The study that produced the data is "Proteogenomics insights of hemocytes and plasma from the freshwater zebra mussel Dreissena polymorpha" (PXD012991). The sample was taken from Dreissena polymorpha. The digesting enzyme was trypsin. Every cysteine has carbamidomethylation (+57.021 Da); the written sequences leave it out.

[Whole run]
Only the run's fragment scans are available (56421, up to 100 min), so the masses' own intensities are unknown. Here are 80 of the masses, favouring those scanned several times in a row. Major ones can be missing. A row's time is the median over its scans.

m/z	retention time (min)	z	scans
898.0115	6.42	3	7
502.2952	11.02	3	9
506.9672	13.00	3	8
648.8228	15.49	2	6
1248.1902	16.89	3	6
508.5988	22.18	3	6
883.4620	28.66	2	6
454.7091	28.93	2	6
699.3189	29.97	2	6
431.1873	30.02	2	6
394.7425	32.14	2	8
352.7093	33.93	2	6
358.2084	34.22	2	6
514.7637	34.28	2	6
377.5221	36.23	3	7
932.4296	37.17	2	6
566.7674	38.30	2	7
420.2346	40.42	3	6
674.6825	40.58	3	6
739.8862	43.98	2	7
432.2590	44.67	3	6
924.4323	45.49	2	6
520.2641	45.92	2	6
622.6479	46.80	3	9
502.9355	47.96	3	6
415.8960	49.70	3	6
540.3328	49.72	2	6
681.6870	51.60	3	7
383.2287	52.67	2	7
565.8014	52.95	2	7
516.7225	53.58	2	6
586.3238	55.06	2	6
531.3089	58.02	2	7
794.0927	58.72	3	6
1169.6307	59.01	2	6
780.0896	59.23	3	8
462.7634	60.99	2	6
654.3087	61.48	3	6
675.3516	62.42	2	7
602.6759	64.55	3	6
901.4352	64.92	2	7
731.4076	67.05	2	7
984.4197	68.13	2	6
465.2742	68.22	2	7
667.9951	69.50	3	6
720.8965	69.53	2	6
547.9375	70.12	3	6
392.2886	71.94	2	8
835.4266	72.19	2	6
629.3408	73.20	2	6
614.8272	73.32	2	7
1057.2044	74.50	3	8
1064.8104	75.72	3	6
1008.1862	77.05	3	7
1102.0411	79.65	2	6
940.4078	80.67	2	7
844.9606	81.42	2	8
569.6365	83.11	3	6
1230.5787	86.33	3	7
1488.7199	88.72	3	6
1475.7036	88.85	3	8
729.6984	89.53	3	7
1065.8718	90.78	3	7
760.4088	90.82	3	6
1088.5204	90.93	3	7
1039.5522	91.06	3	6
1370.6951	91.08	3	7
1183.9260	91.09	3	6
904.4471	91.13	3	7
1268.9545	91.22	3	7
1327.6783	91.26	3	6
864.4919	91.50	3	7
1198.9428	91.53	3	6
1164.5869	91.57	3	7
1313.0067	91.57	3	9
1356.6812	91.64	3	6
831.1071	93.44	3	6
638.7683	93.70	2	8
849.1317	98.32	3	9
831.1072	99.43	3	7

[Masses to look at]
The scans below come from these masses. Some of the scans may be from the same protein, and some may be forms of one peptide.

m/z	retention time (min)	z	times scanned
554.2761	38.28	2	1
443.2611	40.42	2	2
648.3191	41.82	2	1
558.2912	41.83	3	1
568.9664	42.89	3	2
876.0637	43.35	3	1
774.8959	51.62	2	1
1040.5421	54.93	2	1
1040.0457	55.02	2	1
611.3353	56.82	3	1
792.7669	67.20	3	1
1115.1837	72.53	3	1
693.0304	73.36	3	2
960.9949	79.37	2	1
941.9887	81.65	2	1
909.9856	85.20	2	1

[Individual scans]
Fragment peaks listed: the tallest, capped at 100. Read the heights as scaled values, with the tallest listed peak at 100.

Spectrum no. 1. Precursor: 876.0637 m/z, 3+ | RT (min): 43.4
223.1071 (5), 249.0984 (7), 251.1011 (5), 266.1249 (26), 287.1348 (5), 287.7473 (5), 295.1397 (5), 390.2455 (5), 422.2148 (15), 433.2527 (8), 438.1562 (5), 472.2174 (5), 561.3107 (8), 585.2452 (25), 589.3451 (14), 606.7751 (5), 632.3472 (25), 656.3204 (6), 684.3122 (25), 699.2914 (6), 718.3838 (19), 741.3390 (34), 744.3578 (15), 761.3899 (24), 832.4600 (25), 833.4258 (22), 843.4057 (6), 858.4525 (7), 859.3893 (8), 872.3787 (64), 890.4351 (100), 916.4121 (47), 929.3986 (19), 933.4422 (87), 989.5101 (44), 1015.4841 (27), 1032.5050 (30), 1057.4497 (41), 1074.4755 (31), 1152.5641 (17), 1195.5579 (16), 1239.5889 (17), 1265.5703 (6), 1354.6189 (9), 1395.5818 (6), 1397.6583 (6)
Fragment ions: no assignments
ID: not identified

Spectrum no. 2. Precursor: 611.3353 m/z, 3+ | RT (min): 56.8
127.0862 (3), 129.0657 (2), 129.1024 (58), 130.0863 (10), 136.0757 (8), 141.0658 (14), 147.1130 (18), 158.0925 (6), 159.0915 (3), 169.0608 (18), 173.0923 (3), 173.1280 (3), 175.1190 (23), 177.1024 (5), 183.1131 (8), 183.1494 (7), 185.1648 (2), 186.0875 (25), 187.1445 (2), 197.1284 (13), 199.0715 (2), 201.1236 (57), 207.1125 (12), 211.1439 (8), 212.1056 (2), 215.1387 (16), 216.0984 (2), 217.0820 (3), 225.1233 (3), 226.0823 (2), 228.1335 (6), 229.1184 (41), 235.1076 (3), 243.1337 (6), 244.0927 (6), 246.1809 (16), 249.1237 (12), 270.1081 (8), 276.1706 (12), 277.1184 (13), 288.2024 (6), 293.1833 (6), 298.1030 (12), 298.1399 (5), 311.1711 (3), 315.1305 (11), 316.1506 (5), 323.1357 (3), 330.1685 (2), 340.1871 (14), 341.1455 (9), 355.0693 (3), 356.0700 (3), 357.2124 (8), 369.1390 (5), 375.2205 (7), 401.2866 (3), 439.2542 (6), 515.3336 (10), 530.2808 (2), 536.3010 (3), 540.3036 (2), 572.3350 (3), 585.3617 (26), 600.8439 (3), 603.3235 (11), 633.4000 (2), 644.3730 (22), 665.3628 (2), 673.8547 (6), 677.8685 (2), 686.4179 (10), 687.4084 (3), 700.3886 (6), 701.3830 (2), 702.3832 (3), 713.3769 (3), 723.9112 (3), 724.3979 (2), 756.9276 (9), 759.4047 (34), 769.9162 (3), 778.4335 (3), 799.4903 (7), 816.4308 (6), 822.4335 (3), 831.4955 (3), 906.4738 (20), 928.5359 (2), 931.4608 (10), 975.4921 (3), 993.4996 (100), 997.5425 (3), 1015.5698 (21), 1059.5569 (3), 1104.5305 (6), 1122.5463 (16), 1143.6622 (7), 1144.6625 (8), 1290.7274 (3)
Fragment ions:
- y1 +K, 147.1130
- y2 +V, 246.1809
- y3 +E, 375.2205
- y5 +PI, 585.3617
- y5^2+, 293.1833
- y7 +IT, 799.4903
- y8 +E, 928.5359
- y9 +S, 1015.5698
- y10 +K, 1143.6622
- y10^2+, 572.3350
- y11 +F, 1290.7274
- y13^2+ +GV, 723.9112
- b2 +AN, 186.0875
- b3 +E, 315.1305
- y1-H2O, 129.1024
- y1-NH3, 130.0863
- y3-H2O, 357.2124
- b2-NH3, 169.0608
- b3-NH3, 298.1030
- b4-NH3, 369.1390
- a2, 158.0925
- internal AGV, 228.1335
- internal SEI, 330.1685
- internal PIE, 340.1871
- internal PIEV, 439.2542
- y10 13C, 1144.6625
ID: ANEAGVFKSEITPIEVK
Assignment confidence: strong
Alternatives: none
Likely also present: VESFDENLIR (2+, m/z 611.31): y1 175.1190, b2 229.1184, y2 288.2024, b3 316.1506, y3 401.2866, y4 515.3336, y5 644.3730, y6 759.4047, y7 906.4738, y8 993.4996, y9 1122.5463

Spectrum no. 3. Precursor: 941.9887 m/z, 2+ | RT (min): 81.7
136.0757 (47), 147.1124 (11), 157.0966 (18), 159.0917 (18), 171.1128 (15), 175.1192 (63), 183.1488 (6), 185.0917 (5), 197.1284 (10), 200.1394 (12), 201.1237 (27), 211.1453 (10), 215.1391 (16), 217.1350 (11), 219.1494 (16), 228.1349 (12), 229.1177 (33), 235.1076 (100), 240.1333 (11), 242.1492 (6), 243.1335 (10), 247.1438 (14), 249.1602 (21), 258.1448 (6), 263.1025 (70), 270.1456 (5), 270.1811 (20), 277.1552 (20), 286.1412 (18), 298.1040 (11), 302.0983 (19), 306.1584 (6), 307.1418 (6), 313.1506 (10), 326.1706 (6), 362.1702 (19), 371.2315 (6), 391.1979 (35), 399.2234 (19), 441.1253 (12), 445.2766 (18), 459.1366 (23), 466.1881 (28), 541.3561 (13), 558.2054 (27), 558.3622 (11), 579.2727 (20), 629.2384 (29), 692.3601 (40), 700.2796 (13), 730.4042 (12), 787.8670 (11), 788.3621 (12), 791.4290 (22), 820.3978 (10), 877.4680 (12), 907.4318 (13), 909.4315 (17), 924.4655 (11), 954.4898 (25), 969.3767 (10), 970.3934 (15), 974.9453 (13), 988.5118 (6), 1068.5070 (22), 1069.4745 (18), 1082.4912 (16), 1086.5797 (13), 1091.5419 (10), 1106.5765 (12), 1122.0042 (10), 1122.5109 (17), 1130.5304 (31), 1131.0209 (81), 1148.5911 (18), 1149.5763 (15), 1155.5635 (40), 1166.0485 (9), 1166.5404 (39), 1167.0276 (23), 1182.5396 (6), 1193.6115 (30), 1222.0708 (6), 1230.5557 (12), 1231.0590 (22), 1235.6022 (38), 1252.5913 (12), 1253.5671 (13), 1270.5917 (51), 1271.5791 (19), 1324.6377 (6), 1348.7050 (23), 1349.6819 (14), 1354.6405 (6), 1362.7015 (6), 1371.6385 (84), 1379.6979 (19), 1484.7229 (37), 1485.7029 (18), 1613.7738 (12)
Fragment ions:
- y1 +K, 147.1124
- y4 +GLQ, 445.2766
- y5 +I, 558.3622
- y7 +GD, 730.4042
- y8 +F, 877.4680
- y10 +TQ, 1106.5765
- y11 +S, 1193.6115
- y12 +W, 1379.6979
- b2 +YL, 277.1552
- b3 +N, 391.1979
- y2-NH3, 258.1448
- y3-NH3, 371.2315
- y9-NH3, 988.5118
- a2, 249.1602
- immonium Y, 136.0757
- immonium W, 159.0917
ID: YLNLWSTQFGDIGLQK
Assignment confidence: strong
Alternatives: none

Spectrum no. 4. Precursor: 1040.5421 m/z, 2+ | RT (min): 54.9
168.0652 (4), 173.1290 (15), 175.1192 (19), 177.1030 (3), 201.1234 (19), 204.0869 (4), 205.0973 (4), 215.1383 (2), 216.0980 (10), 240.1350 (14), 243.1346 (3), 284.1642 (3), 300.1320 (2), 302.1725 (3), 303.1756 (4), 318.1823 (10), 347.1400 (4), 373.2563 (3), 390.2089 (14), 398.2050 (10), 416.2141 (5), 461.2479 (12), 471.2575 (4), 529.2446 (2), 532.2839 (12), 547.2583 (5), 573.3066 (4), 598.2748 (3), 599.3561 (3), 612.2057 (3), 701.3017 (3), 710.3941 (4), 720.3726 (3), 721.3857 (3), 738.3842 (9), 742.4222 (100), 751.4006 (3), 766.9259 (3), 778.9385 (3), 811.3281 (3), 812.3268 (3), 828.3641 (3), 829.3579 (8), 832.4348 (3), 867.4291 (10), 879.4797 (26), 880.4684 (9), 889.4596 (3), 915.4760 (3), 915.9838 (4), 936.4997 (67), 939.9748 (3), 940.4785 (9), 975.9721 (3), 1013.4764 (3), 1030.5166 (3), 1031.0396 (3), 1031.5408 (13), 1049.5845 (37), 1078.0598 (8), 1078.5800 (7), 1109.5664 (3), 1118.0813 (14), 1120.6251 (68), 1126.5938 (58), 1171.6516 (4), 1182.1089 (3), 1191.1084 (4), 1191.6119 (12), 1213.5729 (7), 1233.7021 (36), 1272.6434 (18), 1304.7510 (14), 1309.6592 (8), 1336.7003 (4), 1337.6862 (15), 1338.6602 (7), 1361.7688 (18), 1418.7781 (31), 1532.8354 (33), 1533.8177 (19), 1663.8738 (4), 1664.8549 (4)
Fragment ions:
- y1 +R, 175.1192
- y3 +GA, 303.1756
- y4 +S, 390.2089
- y5 +A, 461.2479
- y6 +A, 532.2839
- y8 +PL, 742.4222
- y9 +H, 879.4797
- y10 +G, 936.4997
- y11 +L, 1049.5845
- y12 +A, 1120.6251
- y13 +I, 1233.7021
- y14 +A, 1304.7510
- y15 +G, 1361.7688
- y16 +G, 1418.7781
- y17 +N, 1532.8354
- y17^2+, 766.9259
- y18 +M, 1663.8738
- y18^2+, 832.4348
- y19^2+ +N, 889.4596
- y20^2+ +T, 939.9748
- b2 +SI, 201.1234
- b3 +T, 302.1725
- b4 +N, 416.2141
- b5 +M, 547.2583
- y19-H2O^2+, 880.4684
- b3-H2O, 284.1642
- b4-H2O, 398.2050
- b5-H2O, 529.2446
- b7-NH3, 701.3017
- b9-H2O, 828.3641
- b9-NH3, 829.3579
- b11-NH3, 1013.4764
- a2, 173.1290
- prec-H2O^2+, 1031.0396
- prec-NH3^2+, 1031.5408
- internal IT, 215.1383
- internal TN, 216.0980
- internal NGGA, 300.1320
- internal TNM, 347.1400
- y20^2+ 13C, 940.4785
ID: SITNMNGGAIALGHPLAASGAR as its M+1 isotope
Assignment confidence: very strong
Alternatives: none

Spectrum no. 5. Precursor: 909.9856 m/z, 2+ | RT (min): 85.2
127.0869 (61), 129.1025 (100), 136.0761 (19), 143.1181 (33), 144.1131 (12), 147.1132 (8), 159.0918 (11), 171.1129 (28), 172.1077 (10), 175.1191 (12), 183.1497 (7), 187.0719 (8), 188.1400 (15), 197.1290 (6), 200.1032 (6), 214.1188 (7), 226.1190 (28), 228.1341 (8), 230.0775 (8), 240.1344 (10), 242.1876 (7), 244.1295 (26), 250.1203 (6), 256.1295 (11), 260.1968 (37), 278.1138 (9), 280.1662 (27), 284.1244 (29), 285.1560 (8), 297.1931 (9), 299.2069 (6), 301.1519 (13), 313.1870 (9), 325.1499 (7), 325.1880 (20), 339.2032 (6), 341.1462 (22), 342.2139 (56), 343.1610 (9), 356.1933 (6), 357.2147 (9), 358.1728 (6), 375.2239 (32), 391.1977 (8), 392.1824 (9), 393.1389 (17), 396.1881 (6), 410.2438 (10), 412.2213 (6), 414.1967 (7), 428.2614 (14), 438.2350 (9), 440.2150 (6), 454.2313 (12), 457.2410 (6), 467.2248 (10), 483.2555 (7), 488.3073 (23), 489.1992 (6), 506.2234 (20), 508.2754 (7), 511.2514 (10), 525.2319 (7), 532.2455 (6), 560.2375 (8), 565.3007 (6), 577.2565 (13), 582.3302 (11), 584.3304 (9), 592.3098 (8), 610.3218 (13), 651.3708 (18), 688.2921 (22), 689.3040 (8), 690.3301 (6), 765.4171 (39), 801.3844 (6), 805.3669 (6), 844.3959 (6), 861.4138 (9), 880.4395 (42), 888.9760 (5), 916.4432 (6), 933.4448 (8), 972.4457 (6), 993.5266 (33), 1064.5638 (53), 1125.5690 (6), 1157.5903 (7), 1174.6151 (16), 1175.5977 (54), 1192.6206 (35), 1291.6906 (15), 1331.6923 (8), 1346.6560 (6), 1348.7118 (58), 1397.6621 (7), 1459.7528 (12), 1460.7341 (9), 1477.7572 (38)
Fragment ions:
- y2 +KL, 260.1968
- y3 +D, 375.2239
- y4 +L, 488.3073
- y5 +Y, 651.3708
- y6 +N, 765.4171
- y7 +D, 880.4395
- y8 +L, 993.5266
- y9 +A, 1064.5638
- y10 +Q, 1192.6206
- y11 +V, 1291.6906
- y12 +G, 1348.7118
- y13 +E, 1477.7572
- b2 +GL, 171.1129
- b3 +K(+43.01), 342.2139
- y2-H2O, 242.1876
- y3-H2O, 357.2147
- y10-H2O, 1174.6151
- y10-NH3, 1175.5977
- y12-NH3, 1331.6923
- y13-H2O, 1459.7528
- y13-NH3, 1460.7341
- b3-NH3, 325.1880
- b4-NH3, 454.2313
- b5-NH3, 511.2514
- b6-NH3, 610.3218
- a2, 143.1181
- internal QA-CO, 172.1077
- internal EG, 187.0719
- internal QA, 200.1032
- internal VQ, 228.1341
- internal DN, 230.0775
- internal DK, 244.1295
- internal NY-CO, 250.1203
- internal NY, 278.1138
- internal GVQ, 285.1560
- internal K(+43.01)E, 301.1519
- internal QAL, 313.1870
- internal LDN, 343.1610
- internal GVQA, 356.1933
- internal K(+43.01)EG, 358.1728
- internal NYL, 391.1977
- internal YLD, 392.1824
- internal DNY, 393.1389
- internal EGVQ, 414.1967
- internal K(+43.01)EGV, 457.2410
- internal LDNY, 506.2234
- immonium Y, 136.0761
ID: GLK(+43.01)EGVQALDNYLDKL
Assignment confidence: strong
Alternatives: none

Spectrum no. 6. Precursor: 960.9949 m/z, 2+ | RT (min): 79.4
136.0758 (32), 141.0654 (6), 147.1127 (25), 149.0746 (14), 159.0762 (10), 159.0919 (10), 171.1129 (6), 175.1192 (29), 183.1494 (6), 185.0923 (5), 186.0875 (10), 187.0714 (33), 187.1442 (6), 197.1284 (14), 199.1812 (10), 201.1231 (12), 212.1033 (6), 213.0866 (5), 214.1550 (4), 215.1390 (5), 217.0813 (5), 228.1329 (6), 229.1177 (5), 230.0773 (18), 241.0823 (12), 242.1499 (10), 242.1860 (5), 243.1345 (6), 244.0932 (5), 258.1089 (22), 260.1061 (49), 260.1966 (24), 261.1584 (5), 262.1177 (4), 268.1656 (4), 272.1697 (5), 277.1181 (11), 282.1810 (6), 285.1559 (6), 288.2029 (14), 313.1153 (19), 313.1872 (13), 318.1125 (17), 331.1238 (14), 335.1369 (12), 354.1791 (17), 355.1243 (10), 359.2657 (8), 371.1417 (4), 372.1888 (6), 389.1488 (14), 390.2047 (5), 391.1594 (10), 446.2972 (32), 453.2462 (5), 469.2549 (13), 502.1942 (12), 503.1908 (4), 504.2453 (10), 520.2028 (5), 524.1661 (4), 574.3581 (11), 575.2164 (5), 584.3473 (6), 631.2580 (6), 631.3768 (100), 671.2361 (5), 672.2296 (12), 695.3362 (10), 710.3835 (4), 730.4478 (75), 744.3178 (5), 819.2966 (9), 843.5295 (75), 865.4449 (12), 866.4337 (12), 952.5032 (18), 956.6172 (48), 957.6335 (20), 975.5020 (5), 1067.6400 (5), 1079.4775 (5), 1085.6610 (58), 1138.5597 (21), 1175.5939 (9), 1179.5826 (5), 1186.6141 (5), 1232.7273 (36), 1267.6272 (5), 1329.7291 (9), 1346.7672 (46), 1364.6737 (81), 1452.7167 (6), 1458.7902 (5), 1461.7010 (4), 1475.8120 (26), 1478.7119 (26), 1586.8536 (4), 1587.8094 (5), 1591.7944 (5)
Fragment ions:
- y1 +K, 147.1127
- y2 +L, 260.1966
- y3 +V, 359.2657
- y4 +S, 446.2972
- y5 +Q, 574.3581
- y6 +G, 631.3768
- y7 +V, 730.4478
- y8 +I, 843.5295
- y9 +I, 956.6172
- y10 +E, 1085.6610
- y11 +F, 1232.7273
- y12 +N, 1346.7672
- y13 +E, 1475.8120
- b2 +GE, 187.0714
- b3 +M, 318.1125
- b5 +QE, 575.2164
- y2-H2O, 242.1860
- y10-H2O, 1067.6400
- y12-NH3, 1329.7291
- y13-NH3, 1458.7902
- y14-NH3, 1586.8536
- b6-NH3, 672.2296
- b7-NH3, 819.2966
- a2, 159.0762
- internal GQ, 186.0875
- internal EI-CO, 215.1390
- internal EI, 243.1345
- internal EN, 244.0932
- internal QE, 258.1089
- internal MQ, 260.1061
- internal NF, 262.1177
- internal FE, 277.1181
- internal VGQ, 285.1559
- internal EMQ-H2O, 371.1417
- internal VGQS, 372.1888
- internal EMQ, 389.1488
- internal FEI, 390.2047
- internal ENF, 391.1594
- internal MQEN, 503.1908
- internal NFEI, 504.2453
- internal ENFE, 520.2028
ID: GEMQENFEIIVGQSVLK
Assignment confidence: very strong
Alternatives: none

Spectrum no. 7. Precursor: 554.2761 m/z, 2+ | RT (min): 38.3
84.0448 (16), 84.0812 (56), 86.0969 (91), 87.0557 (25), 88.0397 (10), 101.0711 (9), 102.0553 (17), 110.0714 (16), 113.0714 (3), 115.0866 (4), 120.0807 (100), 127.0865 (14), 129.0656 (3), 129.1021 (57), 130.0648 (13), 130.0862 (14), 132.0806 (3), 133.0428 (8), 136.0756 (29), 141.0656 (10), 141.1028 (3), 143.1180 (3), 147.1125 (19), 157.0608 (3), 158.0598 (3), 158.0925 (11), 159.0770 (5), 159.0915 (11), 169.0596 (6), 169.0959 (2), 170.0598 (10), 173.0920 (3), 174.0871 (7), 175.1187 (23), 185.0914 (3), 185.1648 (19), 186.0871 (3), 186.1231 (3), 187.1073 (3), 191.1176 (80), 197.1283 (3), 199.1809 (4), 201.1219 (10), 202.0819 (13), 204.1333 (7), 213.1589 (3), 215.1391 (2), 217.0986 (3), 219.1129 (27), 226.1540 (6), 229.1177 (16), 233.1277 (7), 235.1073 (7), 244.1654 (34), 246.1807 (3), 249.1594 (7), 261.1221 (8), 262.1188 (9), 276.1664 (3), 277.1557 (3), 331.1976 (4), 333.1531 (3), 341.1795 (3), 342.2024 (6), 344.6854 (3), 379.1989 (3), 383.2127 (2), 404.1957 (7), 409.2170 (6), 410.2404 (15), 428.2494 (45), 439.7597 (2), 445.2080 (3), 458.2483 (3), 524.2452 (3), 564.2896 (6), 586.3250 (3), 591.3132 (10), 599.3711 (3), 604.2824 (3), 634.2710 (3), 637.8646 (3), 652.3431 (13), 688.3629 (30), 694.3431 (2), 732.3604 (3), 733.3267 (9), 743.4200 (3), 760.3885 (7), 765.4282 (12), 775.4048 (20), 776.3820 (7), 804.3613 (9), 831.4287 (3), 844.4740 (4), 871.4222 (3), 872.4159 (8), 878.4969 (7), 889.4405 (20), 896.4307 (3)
Fragment ions:
- y1 +K, 147.1125
- y2 +P, 244.1654
- y3 +S, 331.1976
- y4 +P, 428.2494
- y5 +Y, 591.3132
- y6 +P, 688.3629
- y6^2+, 344.6854
- y7 +S, 775.4048
- y8 +N, 889.4405
- b2 +AF, 219.1129
- b3 +N, 333.1531
- y1-H2O, 129.1021
- y1-NH3, 130.0862
- y2-H2O, 226.1540
- y4-H2O, 410.2404
- y7-H2O^2+, 379.1989
- y8-H2O, 871.4222
- y8-NH3, 872.4159
- a2, 191.1176
- internal SPYP, 445.2080
- immonium K-NH3, 84.0812
- immonium N, 87.0557
- immonium F, 120.0807
- immonium Y, 136.0756
ID: AFNSPYPSPK
Assignment confidence: very strong
Alternatives: none

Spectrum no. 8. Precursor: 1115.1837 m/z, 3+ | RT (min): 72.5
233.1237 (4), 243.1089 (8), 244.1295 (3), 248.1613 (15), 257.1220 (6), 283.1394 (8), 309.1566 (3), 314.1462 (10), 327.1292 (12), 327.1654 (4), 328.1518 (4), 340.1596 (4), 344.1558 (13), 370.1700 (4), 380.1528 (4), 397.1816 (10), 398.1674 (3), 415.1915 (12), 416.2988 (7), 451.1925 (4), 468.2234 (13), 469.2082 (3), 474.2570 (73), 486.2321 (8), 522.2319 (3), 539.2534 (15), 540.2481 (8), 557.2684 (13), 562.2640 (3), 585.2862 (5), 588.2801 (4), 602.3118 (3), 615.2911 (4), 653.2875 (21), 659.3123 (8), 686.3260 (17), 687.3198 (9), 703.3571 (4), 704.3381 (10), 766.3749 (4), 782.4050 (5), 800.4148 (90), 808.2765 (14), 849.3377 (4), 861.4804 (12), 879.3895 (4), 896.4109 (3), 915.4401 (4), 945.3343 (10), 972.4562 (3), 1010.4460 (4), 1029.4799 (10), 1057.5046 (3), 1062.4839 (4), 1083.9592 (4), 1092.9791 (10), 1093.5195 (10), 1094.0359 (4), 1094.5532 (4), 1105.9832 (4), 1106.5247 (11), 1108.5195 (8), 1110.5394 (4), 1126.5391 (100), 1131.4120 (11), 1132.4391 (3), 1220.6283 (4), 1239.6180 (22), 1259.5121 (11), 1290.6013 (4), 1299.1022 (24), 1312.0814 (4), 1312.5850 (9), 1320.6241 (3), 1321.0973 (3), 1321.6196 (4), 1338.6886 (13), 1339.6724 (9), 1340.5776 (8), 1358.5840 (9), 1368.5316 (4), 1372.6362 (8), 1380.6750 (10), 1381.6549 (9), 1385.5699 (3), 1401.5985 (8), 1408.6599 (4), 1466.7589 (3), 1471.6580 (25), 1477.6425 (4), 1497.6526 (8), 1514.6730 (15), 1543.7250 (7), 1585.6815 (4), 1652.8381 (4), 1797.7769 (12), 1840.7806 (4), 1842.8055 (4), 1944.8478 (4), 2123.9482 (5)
Fragment ions: no assignments
ID: unassigned

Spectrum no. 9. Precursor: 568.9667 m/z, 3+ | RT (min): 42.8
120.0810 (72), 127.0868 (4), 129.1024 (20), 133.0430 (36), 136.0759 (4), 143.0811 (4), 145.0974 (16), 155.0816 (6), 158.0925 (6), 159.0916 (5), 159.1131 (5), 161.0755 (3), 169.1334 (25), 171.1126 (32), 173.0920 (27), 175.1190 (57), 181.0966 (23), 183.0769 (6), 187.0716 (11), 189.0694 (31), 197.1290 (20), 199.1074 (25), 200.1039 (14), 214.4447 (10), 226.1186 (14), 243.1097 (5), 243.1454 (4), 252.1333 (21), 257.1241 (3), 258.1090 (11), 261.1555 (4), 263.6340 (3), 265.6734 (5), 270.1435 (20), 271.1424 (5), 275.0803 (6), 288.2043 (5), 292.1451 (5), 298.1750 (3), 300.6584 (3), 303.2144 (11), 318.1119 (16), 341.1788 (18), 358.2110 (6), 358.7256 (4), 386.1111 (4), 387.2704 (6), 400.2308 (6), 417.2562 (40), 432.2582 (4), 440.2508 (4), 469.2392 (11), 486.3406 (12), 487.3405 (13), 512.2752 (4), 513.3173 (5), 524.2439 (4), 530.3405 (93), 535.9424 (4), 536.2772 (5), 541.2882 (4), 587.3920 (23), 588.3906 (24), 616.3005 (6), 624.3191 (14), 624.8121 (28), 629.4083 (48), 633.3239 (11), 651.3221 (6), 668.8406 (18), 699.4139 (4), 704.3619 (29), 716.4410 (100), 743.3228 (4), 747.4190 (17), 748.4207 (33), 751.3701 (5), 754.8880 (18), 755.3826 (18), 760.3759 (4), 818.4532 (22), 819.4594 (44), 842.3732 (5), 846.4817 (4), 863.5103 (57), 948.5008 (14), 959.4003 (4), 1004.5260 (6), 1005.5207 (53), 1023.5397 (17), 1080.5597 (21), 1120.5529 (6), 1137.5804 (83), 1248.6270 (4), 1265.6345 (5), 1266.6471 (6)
Fragment ions:
- y1 +R, 175.1190
- y2 +K, 303.2144
- y3 +N, 417.2562
- y4 +L, 530.3405
- y4^2+, 265.6734
- y5 +V, 629.4083
- y6 +S, 716.4410
- y6^2+, 358.7256
- y7 +F, 863.5103
- y7^2+, 432.2582
- y8 +C, 1023.5397
- y8^2+, 512.2752
- y9 +G, 1080.5597
- y10 +G, 1137.5804
- y11 +Q, 1265.6345
- y11^2+, 633.3239
- y12^2+ +A, 668.8406
- y13^2+ +A, 704.3619
- y14^2+ +T, 754.8880
- y15^3+ +P, 535.9424
- b2 +VP, 197.1290
- b3 +T, 298.1750
- b5 +AA, 440.2508
- b9, 842.3732
- y1-NH3, 158.0925
- y3-NH3, 400.2308
- y4-NH3, 513.3173
- y6-NH3, 699.4139
- y7-NH3, 846.4817
- y8-H2O, 1005.5207
- y10-NH3, 1120.5529
- y11-NH3, 1248.6270
- y11-H2O^2+, 624.3191
- y11-NH3^2+, 624.8121
- a2, 169.1334
- internal AA, 143.0811
- internal TA-CO, 145.0974
- internal TA-H2O, 155.0816
- internal PT-CO, 171.1126
- internal TA, 173.0920
- internal PT-H2O, 181.0966
- internal PT, 199.1074
- internal AQ, 200.1039
- internal QGG, 243.1097
- internal NK, 243.1454
- internal PTA-H2O, 252.1333
- internal AQG, 257.1241
- internal PTA, 270.1435
- internal AAQ, 271.1424
- internal GGC, 275.0803
- internal PTAA, 341.1788
- internal PTAAQ, 469.2392
- immonium F, 120.0810
- immonium C(cam), 133.0430
- y15^3+ 13C, 536.2772
- y11 13C, 1266.6471
ID: VPTAAQGGCFSVLNKR
Assignment confidence: very strong
Alternatives: none
Likely also present: MGEACTVVLR (2+, m/z 568.29): b2 189.0694, y2 288.2043, b3 318.1119, y3 387.2704, y4 486.3406, y6 747.4190, y7 818.4532

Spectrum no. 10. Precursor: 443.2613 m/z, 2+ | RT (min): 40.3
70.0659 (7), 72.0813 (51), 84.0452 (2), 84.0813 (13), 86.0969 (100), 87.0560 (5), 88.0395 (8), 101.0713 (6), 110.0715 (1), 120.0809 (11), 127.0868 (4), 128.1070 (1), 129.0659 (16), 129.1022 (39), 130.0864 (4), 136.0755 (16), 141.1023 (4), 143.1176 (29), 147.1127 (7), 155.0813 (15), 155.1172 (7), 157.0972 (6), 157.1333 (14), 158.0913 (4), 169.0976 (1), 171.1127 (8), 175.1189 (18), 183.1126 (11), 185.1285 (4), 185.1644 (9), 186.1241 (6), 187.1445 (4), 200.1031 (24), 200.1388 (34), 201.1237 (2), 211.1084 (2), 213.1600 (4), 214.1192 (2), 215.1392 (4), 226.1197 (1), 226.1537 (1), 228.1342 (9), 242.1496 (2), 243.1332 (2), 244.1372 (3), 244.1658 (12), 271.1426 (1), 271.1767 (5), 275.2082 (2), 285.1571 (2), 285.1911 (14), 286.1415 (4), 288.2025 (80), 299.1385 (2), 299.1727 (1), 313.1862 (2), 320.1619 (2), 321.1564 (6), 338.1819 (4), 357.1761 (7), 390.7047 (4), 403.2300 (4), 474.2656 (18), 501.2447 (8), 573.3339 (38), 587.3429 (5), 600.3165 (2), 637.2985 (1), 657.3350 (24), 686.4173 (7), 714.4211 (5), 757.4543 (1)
Fragment ions:
- y1 +R, 175.1189
- y2 +I, 288.2025
- y3 +D, 403.2300
- y4 +A, 474.2656
- y5 +V, 573.3339
- y6 +I, 686.4173
- y7 +A, 757.4543
- b2 +AG, 129.0659
- b3 +A, 200.1031
- b4 +I, 313.1862
- y1-NH3, 158.0913
- y2-NH3, 271.1767
- a2, 101.0713
- a4, 285.1911
- internal VA-CO, 143.1176
- internal AI-CO, 157.1333
- internal VA, 171.1127
- internal AI, 185.1285
- internal IV-CO, 185.1644
- internal IV, 213.1600
- internal GAI, 242.1496
- internal VAD, 286.1415
- immonium V, 72.0813
- immonium L/I, 86.0969
- immonium D, 88.0395
ID: AGAIVADIR
Assignment confidence: very strong
Alternatives: none
Likely also present: NLGVYYR (2+, m/z 442.74): b2 228.1342, b3 285.1571, y2 338.1819, y3 501.2447, y4 600.3165, y5 657.3350

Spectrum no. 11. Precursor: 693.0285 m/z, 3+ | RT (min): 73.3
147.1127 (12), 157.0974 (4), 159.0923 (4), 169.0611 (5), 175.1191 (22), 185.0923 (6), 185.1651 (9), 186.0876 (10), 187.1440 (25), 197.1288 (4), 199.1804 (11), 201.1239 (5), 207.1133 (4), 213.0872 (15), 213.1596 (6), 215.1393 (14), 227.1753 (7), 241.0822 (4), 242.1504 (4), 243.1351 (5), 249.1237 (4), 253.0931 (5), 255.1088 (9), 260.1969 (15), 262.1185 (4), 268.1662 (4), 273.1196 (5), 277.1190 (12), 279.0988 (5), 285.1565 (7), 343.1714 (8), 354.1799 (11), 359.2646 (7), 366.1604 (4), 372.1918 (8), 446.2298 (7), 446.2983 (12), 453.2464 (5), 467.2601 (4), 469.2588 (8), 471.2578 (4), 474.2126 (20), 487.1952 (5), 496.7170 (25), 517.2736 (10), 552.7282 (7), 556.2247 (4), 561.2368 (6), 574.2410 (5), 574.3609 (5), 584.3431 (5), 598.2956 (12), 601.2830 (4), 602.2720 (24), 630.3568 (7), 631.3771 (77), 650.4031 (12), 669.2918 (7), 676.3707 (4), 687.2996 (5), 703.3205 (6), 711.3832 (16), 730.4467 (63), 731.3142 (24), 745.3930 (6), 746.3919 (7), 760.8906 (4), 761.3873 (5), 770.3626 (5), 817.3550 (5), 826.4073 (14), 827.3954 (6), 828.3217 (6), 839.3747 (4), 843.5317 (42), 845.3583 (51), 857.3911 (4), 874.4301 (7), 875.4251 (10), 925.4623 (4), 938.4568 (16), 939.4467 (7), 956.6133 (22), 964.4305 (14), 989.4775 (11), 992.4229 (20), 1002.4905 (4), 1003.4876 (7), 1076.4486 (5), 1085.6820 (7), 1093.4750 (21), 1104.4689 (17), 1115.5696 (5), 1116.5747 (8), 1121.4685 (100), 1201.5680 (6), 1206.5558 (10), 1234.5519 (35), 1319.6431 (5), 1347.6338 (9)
Compared with scan 6, the neutral mass is about 156.09 Da heavier. Recurring here: that scan's y2, y3, y4, y5, y6, y7, y8 and y9. Moved by the same mass: that scan's b3 to 474.2126 (b4 here), b5 to 731.3142 (b6 here).
Fragment ions:
- y1 +K, 147.1127
- y2 +L, 260.1969
- y3 +V, 359.2646
- y4 +S, 446.2983
- y5 +Q, 574.3609
- y6 +G, 631.3771
- y7 +V, 730.4467
- y8 +I, 843.5317
- y9 +I, 956.6133
- b3 +RGE, 343.1714
- b4 +M, 474.2126
- b5 +Q, 602.2720
- b6 +E, 731.3142
- b6^2+, 366.1604
- b7 +N, 845.3583
- b8 +F, 992.4229
- b8^2+, 496.7170
- b9 +E, 1121.4685
- b9^2+, 561.2368
- b10 +I, 1234.5519
- b11 +I, 1347.6338
- y4-NH3^2+, 215.1393
- b9-NH3^2+, 552.7282
- a6, 703.3205
- a8, 964.4305
- a9, 1093.4750
- a10, 1206.5558
- a11, 1319.6431
- internal VG, 157.0974
- internal IV-CO, 185.1651
- internal GQ, 186.0876
- internal II-CO, 199.1804
- internal IV, 213.1596
- internal II, 227.1753
- internal EI, 243.1351
- internal FE-CO, 249.1237
- internal GQS-H2O, 255.1088
- internal NF, 262.1185
- internal GQS, 273.1196
- internal FE, 277.1190
- internal VGQ, 285.1565
ID: RGEMQENFEIIVGQSVLK
Assignment confidence: very strong
Alternatives: none

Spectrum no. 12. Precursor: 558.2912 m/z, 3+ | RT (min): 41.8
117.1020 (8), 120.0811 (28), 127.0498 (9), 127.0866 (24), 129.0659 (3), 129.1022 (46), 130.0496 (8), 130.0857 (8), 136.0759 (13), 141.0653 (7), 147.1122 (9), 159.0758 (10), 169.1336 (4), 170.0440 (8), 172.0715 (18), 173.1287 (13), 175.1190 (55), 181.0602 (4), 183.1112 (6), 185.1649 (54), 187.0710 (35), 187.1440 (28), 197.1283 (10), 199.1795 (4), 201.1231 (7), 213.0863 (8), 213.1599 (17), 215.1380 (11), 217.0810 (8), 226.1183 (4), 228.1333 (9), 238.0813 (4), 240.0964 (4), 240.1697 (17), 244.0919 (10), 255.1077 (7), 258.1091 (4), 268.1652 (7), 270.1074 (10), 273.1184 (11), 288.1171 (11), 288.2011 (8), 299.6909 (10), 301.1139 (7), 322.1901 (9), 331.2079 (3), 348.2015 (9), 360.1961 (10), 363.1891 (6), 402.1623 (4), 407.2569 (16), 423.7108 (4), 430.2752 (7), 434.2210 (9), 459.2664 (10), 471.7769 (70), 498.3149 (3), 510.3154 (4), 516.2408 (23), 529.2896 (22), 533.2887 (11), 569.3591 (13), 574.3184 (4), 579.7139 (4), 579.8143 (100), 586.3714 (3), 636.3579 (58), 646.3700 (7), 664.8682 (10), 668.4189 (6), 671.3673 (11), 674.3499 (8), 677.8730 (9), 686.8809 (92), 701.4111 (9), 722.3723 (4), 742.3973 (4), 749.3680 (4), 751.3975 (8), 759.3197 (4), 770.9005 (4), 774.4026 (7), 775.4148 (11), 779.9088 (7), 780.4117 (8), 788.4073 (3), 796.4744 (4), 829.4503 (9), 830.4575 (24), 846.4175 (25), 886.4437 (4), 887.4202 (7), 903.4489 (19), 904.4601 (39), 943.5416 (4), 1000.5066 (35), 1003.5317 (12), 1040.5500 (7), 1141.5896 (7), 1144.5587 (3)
Fragment ions:
- y1 +R, 175.1190
- y5, 586.3714
- y7^2+ +QV, 407.2569
- y8^2+ +E, 471.7769
- y9^2+ +D, 529.2896
- y10^2+ +T, 579.8143
- y11^2+ +L, 636.3579
- y12^2+ +T, 686.8809
- y13^2+ +E, 751.3975
- y14^2+ +G, 779.9088
- b3 +GGG, 172.0715
- b4 +E, 301.1139
- b5 +T, 402.1623
- y4-NH3, 498.3149
- y6-NH3, 668.4189
- y7-NH3, 796.4744
- y9-NH3, 1040.5500
- y10-NH3, 1141.5896
- y12-H2O^2+, 677.8730
- y13-H2O^2+, 742.3973
- y14-H2O^2+, 770.9005
- a4, 273.1184
- internal GGE, 244.0919
- internal GET-H2O, 270.1074
- internal GET, 288.1171
- y14^2+ 13C, 780.4117
ID: GGGETLTDEQVAALRR
Assignment confidence: very strong
Alternatives: none

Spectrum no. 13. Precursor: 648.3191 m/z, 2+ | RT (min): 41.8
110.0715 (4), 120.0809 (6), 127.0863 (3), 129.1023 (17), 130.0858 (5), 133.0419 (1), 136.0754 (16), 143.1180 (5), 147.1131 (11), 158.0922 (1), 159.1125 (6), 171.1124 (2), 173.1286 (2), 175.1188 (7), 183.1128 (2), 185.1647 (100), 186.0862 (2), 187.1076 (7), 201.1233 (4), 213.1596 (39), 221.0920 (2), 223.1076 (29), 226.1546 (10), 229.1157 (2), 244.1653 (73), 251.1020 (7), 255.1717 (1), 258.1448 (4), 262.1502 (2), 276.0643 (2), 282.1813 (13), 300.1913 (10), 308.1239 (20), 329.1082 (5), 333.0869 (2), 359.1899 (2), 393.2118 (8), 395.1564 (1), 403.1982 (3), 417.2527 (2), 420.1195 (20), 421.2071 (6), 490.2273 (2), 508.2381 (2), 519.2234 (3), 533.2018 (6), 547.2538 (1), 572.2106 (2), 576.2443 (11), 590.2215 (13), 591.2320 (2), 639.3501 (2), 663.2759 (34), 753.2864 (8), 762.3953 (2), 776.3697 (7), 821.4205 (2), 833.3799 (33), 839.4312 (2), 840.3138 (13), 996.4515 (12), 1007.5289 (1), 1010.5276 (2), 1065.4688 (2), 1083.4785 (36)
Fragment ions:
- y1 +K, 147.1131
- y2 +P, 244.1653
- y3 +D, 359.1899
- y4 +C, 519.2234
- y5 +G, 576.2443
- y6 +S, 663.2759
- y8 +GI, 833.3799
- y9 +Y, 996.4515
- y10 +S, 1083.4785
- b2 +LV, 213.1596
- b3 +S, 300.1913
- y1-H2O, 129.1023
- y1-NH3, 130.0858
- y2-H2O, 226.1546
- y10-H2O, 1065.4688
- b3-H2O, 282.1813
- a2, 185.1647
- internal GI-CO, 143.1180
- internal VS-CO, 159.1125
- internal GI, 171.1124
- internal IS-CO, 173.1286
- internal IS-H2O, 183.1128
- internal VS, 187.1076
- internal IS, 201.1233
- internal YG, 221.0920
- internal SY-CO, 223.1076
- internal SY, 251.1020
- internal GIS, 258.1448
- internal CD, 276.0643
- internal SYG, 308.1239
- internal GCD, 333.0869
- internal SGCD, 420.1195
- internal SYGI, 421.2071
- immonium C(cam), 133.0419
- immonium Y, 136.0754
ID: LVSYGISGCDPK
Assignment confidence: very strong
Alternatives: none

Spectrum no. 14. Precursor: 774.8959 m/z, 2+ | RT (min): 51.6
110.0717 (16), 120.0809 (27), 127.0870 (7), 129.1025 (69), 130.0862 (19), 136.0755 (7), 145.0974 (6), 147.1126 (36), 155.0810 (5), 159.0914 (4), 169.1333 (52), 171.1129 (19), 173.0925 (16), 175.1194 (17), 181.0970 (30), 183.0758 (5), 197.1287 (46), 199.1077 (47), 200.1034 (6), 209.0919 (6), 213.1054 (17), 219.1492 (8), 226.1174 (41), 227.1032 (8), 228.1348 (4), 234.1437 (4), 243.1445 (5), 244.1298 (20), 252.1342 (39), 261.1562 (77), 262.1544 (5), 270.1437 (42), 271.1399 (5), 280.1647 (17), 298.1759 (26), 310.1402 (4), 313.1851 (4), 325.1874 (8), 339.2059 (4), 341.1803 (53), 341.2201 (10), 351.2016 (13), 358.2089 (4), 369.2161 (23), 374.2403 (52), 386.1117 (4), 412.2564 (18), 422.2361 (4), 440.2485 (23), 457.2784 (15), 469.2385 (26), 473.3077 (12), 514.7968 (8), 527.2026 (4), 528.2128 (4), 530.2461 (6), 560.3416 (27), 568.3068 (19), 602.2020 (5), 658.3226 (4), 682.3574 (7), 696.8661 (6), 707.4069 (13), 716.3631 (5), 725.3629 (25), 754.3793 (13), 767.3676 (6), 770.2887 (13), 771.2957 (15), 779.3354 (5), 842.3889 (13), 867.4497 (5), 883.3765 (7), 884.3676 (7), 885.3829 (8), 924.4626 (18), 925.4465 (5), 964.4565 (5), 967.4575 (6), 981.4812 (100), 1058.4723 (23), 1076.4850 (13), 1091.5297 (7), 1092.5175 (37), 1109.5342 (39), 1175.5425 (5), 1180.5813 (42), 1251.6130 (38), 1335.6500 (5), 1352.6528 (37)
Relative to scan 9, the neutral mass is about 156.10 Da lighter. Shared peaks include that scan's b2, b3, b5 and b9. Moved by the same mass: scan 9's y2 to 147.1126 (y1 here), y3 to 261.1562 (y2 here), y4 to 374.2403 (y3 here), y5 to 473.3077 (y4 here), y6 to 560.3416 (y5 here).
Fragment ions:
- y1 +K, 147.1126
- y2 +N, 261.1562
- y3 +L, 374.2403
- y4 +V, 473.3077
- y5 +S, 560.3416
- y6 +F, 707.4069
- y7 +C, 867.4497
- y8 +G, 924.4626
- y9 +G, 981.4812
- y10 +Q, 1109.5342
- y11 +A, 1180.5813
- y12 +A, 1251.6130
- y13 +T, 1352.6528
- y14^2+ +P, 725.3629
- b2 +VP, 197.1287
- b3 +T, 298.1759
- b4 +A, 369.2161
- b5 +A, 440.2485
- b6 +Q, 568.3068
- b8 +GG, 682.3574
- b9 +C, 842.3889
- b11 +FS, 1076.4850
- b12 +V, 1175.5425
- y1-H2O, 129.1025
- y1-NH3, 130.0862
- y2-H2O, 243.1445
- y2-NH3, 244.1298
- y9-NH3, 964.4565
- y10-H2O, 1091.5297
- y10-NH3, 1092.5175
- y13-NH3, 1335.6500
- y14-H2O^2+, 716.3631
- b3-H2O, 280.1647
- b4-H2O, 351.2016
- b5-H2O, 422.2361
- b11-H2O, 1058.4723
- a2, 169.1333
- a4, 341.2201
- a5, 412.2564
- internal TA-CO, 145.0974
- internal TA-H2O, 155.0810
- internal PT-CO, 171.1129
- internal TA, 173.0925
- internal PT-H2O, 181.0970
- internal PT, 199.1077
- internal AQ, 200.1034
- internal LN, 228.1348
- internal PTA-H2O, 252.1342
- internal PTA, 270.1437
- internal AAQ, 271.1399
- internal PTAA, 341.1803
- internal PTAAQ, 469.2385
- immonium F, 120.0809
ID: VPTAAQGGCFSVLNK
Assignment confidence: very strong
Alternatives: none

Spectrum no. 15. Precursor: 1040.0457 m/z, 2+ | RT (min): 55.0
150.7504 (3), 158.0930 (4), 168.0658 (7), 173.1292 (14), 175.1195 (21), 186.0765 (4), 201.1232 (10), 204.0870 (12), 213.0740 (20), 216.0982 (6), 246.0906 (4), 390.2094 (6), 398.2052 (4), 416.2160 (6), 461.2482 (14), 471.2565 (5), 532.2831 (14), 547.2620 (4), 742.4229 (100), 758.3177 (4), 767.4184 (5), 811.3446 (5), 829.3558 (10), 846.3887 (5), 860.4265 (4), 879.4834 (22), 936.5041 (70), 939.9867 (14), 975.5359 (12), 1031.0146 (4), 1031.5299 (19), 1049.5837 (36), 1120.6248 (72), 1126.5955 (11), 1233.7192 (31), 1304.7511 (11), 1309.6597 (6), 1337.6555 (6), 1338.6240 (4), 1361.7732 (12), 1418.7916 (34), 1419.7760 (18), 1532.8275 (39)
Fragment ions:
- y1 +R, 175.1195
- y4 +SGA, 390.2094
- y5 +A, 461.2482
- y6 +A, 532.2831
- y8 +PL, 742.4229
- y9 +H, 879.4834
- y10 +G, 936.5041
- y11 +L, 1049.5837
- y12 +A, 1120.6248
- y13 +I, 1233.7192
- y14 +A, 1304.7511
- y15 +G, 1361.7732
- y16 +G, 1418.7916
- y17 +N, 1532.8275
- y20^2+ +TNM, 939.9867
- b2 +SI, 201.1232
- b4 +TN, 416.2160
- b5 +M, 547.2620
- b9, 846.3887
- b14, 1337.6555
- y1-NH3, 158.0930
- b4-H2O, 398.2052
- b8-NH3, 758.3177
- b9-NH3, 829.3558
- a2, 173.1292
- prec-NH3^2+, 1031.5299
- internal TN, 216.0982
- internal NM, 246.0906
ID: SITNMNGGAIALGHPLAASGAR
Assignment confidence: very strong
Alternatives: none

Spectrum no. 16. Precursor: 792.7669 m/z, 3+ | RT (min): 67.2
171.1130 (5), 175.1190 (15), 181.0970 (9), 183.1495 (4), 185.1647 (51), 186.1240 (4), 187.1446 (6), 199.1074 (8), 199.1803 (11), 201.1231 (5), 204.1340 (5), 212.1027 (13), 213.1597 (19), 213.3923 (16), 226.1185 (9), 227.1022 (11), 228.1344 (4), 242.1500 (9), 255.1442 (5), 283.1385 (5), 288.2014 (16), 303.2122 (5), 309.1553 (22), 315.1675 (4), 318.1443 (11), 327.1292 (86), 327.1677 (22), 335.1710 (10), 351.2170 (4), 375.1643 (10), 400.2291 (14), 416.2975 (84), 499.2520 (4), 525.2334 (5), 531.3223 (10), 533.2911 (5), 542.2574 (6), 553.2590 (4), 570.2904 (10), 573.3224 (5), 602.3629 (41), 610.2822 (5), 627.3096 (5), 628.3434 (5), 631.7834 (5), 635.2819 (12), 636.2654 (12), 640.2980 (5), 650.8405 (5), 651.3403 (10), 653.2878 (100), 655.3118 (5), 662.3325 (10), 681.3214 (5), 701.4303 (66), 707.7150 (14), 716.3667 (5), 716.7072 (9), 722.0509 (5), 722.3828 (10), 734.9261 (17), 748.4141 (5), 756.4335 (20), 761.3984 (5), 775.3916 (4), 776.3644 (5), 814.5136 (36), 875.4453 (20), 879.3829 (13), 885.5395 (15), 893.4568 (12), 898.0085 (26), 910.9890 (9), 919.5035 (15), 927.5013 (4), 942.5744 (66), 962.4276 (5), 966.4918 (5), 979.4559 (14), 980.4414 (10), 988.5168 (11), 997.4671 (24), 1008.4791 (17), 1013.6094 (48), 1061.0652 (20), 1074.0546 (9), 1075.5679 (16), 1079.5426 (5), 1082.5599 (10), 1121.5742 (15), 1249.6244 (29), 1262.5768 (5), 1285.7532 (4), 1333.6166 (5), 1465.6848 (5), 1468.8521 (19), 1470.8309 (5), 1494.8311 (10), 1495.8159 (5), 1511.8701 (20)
Fragment ions:
- y2 +RK, 303.2122
- y3 +I, 416.2975
- y4 +D, 531.3223
- y5 +A, 602.3629
- y6 +V, 701.4303
- y6^2+, 351.2170
- y7 +I, 814.5136
- y8 +A, 885.5395
- y9 +G, 942.5744
- y10 +A, 1013.6094
- y12 +TK(+43.01), 1285.7532
- y14 +PE, 1511.8701
- y14^2+, 756.4335
- y17^2+ +PTQ, 919.5035
- y21^2+, 1082.5599
- y21^3+, 722.0509
- b2 +VL, 213.1597
- y14-NH3, 1494.8311
- y17-NH3^2+, 910.9890
- y21-NH3^2+, 1074.0546
- a2, 185.1647
- internal PGG, 212.1027
- internal GAI, 242.1500
- internal PTQ-H2O, 309.1553
- internal PGGD, 327.1292
- internal PTQ, 327.1677
- internal PETK(+43.01), 499.2520
- internal PGGDPT, 525.2334
- internal PTQPE, 553.2590
- internal PETK(+43.01)A, 570.2904
- internal PETK(+43.01)AG, 627.3096
- y21^3+ 13C, 722.3828
ID: VLPGGDPTQPETK(+43.01)AGAIVADIRK
Assignment confidence: strong
Alternatives: none

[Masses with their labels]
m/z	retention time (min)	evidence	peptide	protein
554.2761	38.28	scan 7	AFNSPYPSPK	Beta-lactamase-related domain-containing protein (A0A9D4LB03)
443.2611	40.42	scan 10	AGAIVADIR	Elongation factor EFG domain-containing protein (A0A9D4QL98)
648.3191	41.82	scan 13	LVSYGISGCDPK	Mitochondrial 3-ketoacyl-coa thiolase (A0A9D4N0A8)
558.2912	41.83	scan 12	GGGETLTDEQVAALRR	MICOS complex subunit MIC19 (A0A9D4MQ29)
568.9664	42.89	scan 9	VPTAAQGGCFSVLNKR	Elongation factor EFG domain-containing protein (A0A9D4QL98)
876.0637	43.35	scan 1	not assigned	-
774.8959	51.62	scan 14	VPTAAQGGCFSVLNK	Elongation factor EFG domain-containing protein (A0A9D4QL98)
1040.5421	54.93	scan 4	SITNMNGGAIALGHPLAASGAR as its M+1 isotope	Mitochondrial 3-ketoacyl-coa thiolase (A0A9D4N0A8)
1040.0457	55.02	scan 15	SITNMNGGAIALGHPLAASGAR	Mitochondrial 3-ketoacyl-coa thiolase (A0A9D4N0A8)
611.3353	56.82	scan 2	ANEAGVFKSEITPIEVK	Mitochondrial 3-ketoacyl-coa thiolase (A0A9D4N0A8)
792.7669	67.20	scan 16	VLPGGDPTQPETK(+43.01)AGAIVADIRK	Elongation factor EFG domain-containing protein (A0A9D4QL98)
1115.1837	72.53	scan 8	not assigned	-
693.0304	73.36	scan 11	RGEMQENFEIIVGQSVLK	Elongation factor EFG domain-containing protein (A0A9D4QL98)
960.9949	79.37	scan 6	GEMQENFEIIVGQSVLK	Elongation factor EFG domain-containing protein (A0A9D4QL98)
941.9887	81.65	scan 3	YLNLWSTQFGDIGLQK	C-Maf-inducing protein (A0A9D4EFC2)
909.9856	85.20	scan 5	GLK(+43.01)EGVQALDNYLDKL	Elongation factor EFG domain-containing protein (A0A9D4QL98)

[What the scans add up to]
- Scans 2, 4, 13 and 15: 3 peptides of Mitochondrial 3-ketoacyl-coa thiolase (DPMN_008950, A0A9D4N0A8). These scans cover residues 196-212, 282-293 and 342-363 of its 399 residues.
- Scans 5, 6, 9, 10, 11, 14 and 16: 7 peptides of Elongation factor EFG domain-containing protein (DPMN_107684, A0A9D4QL98). These scans cover residues 19-52, 86-108 and 111-126 of its 126 residues.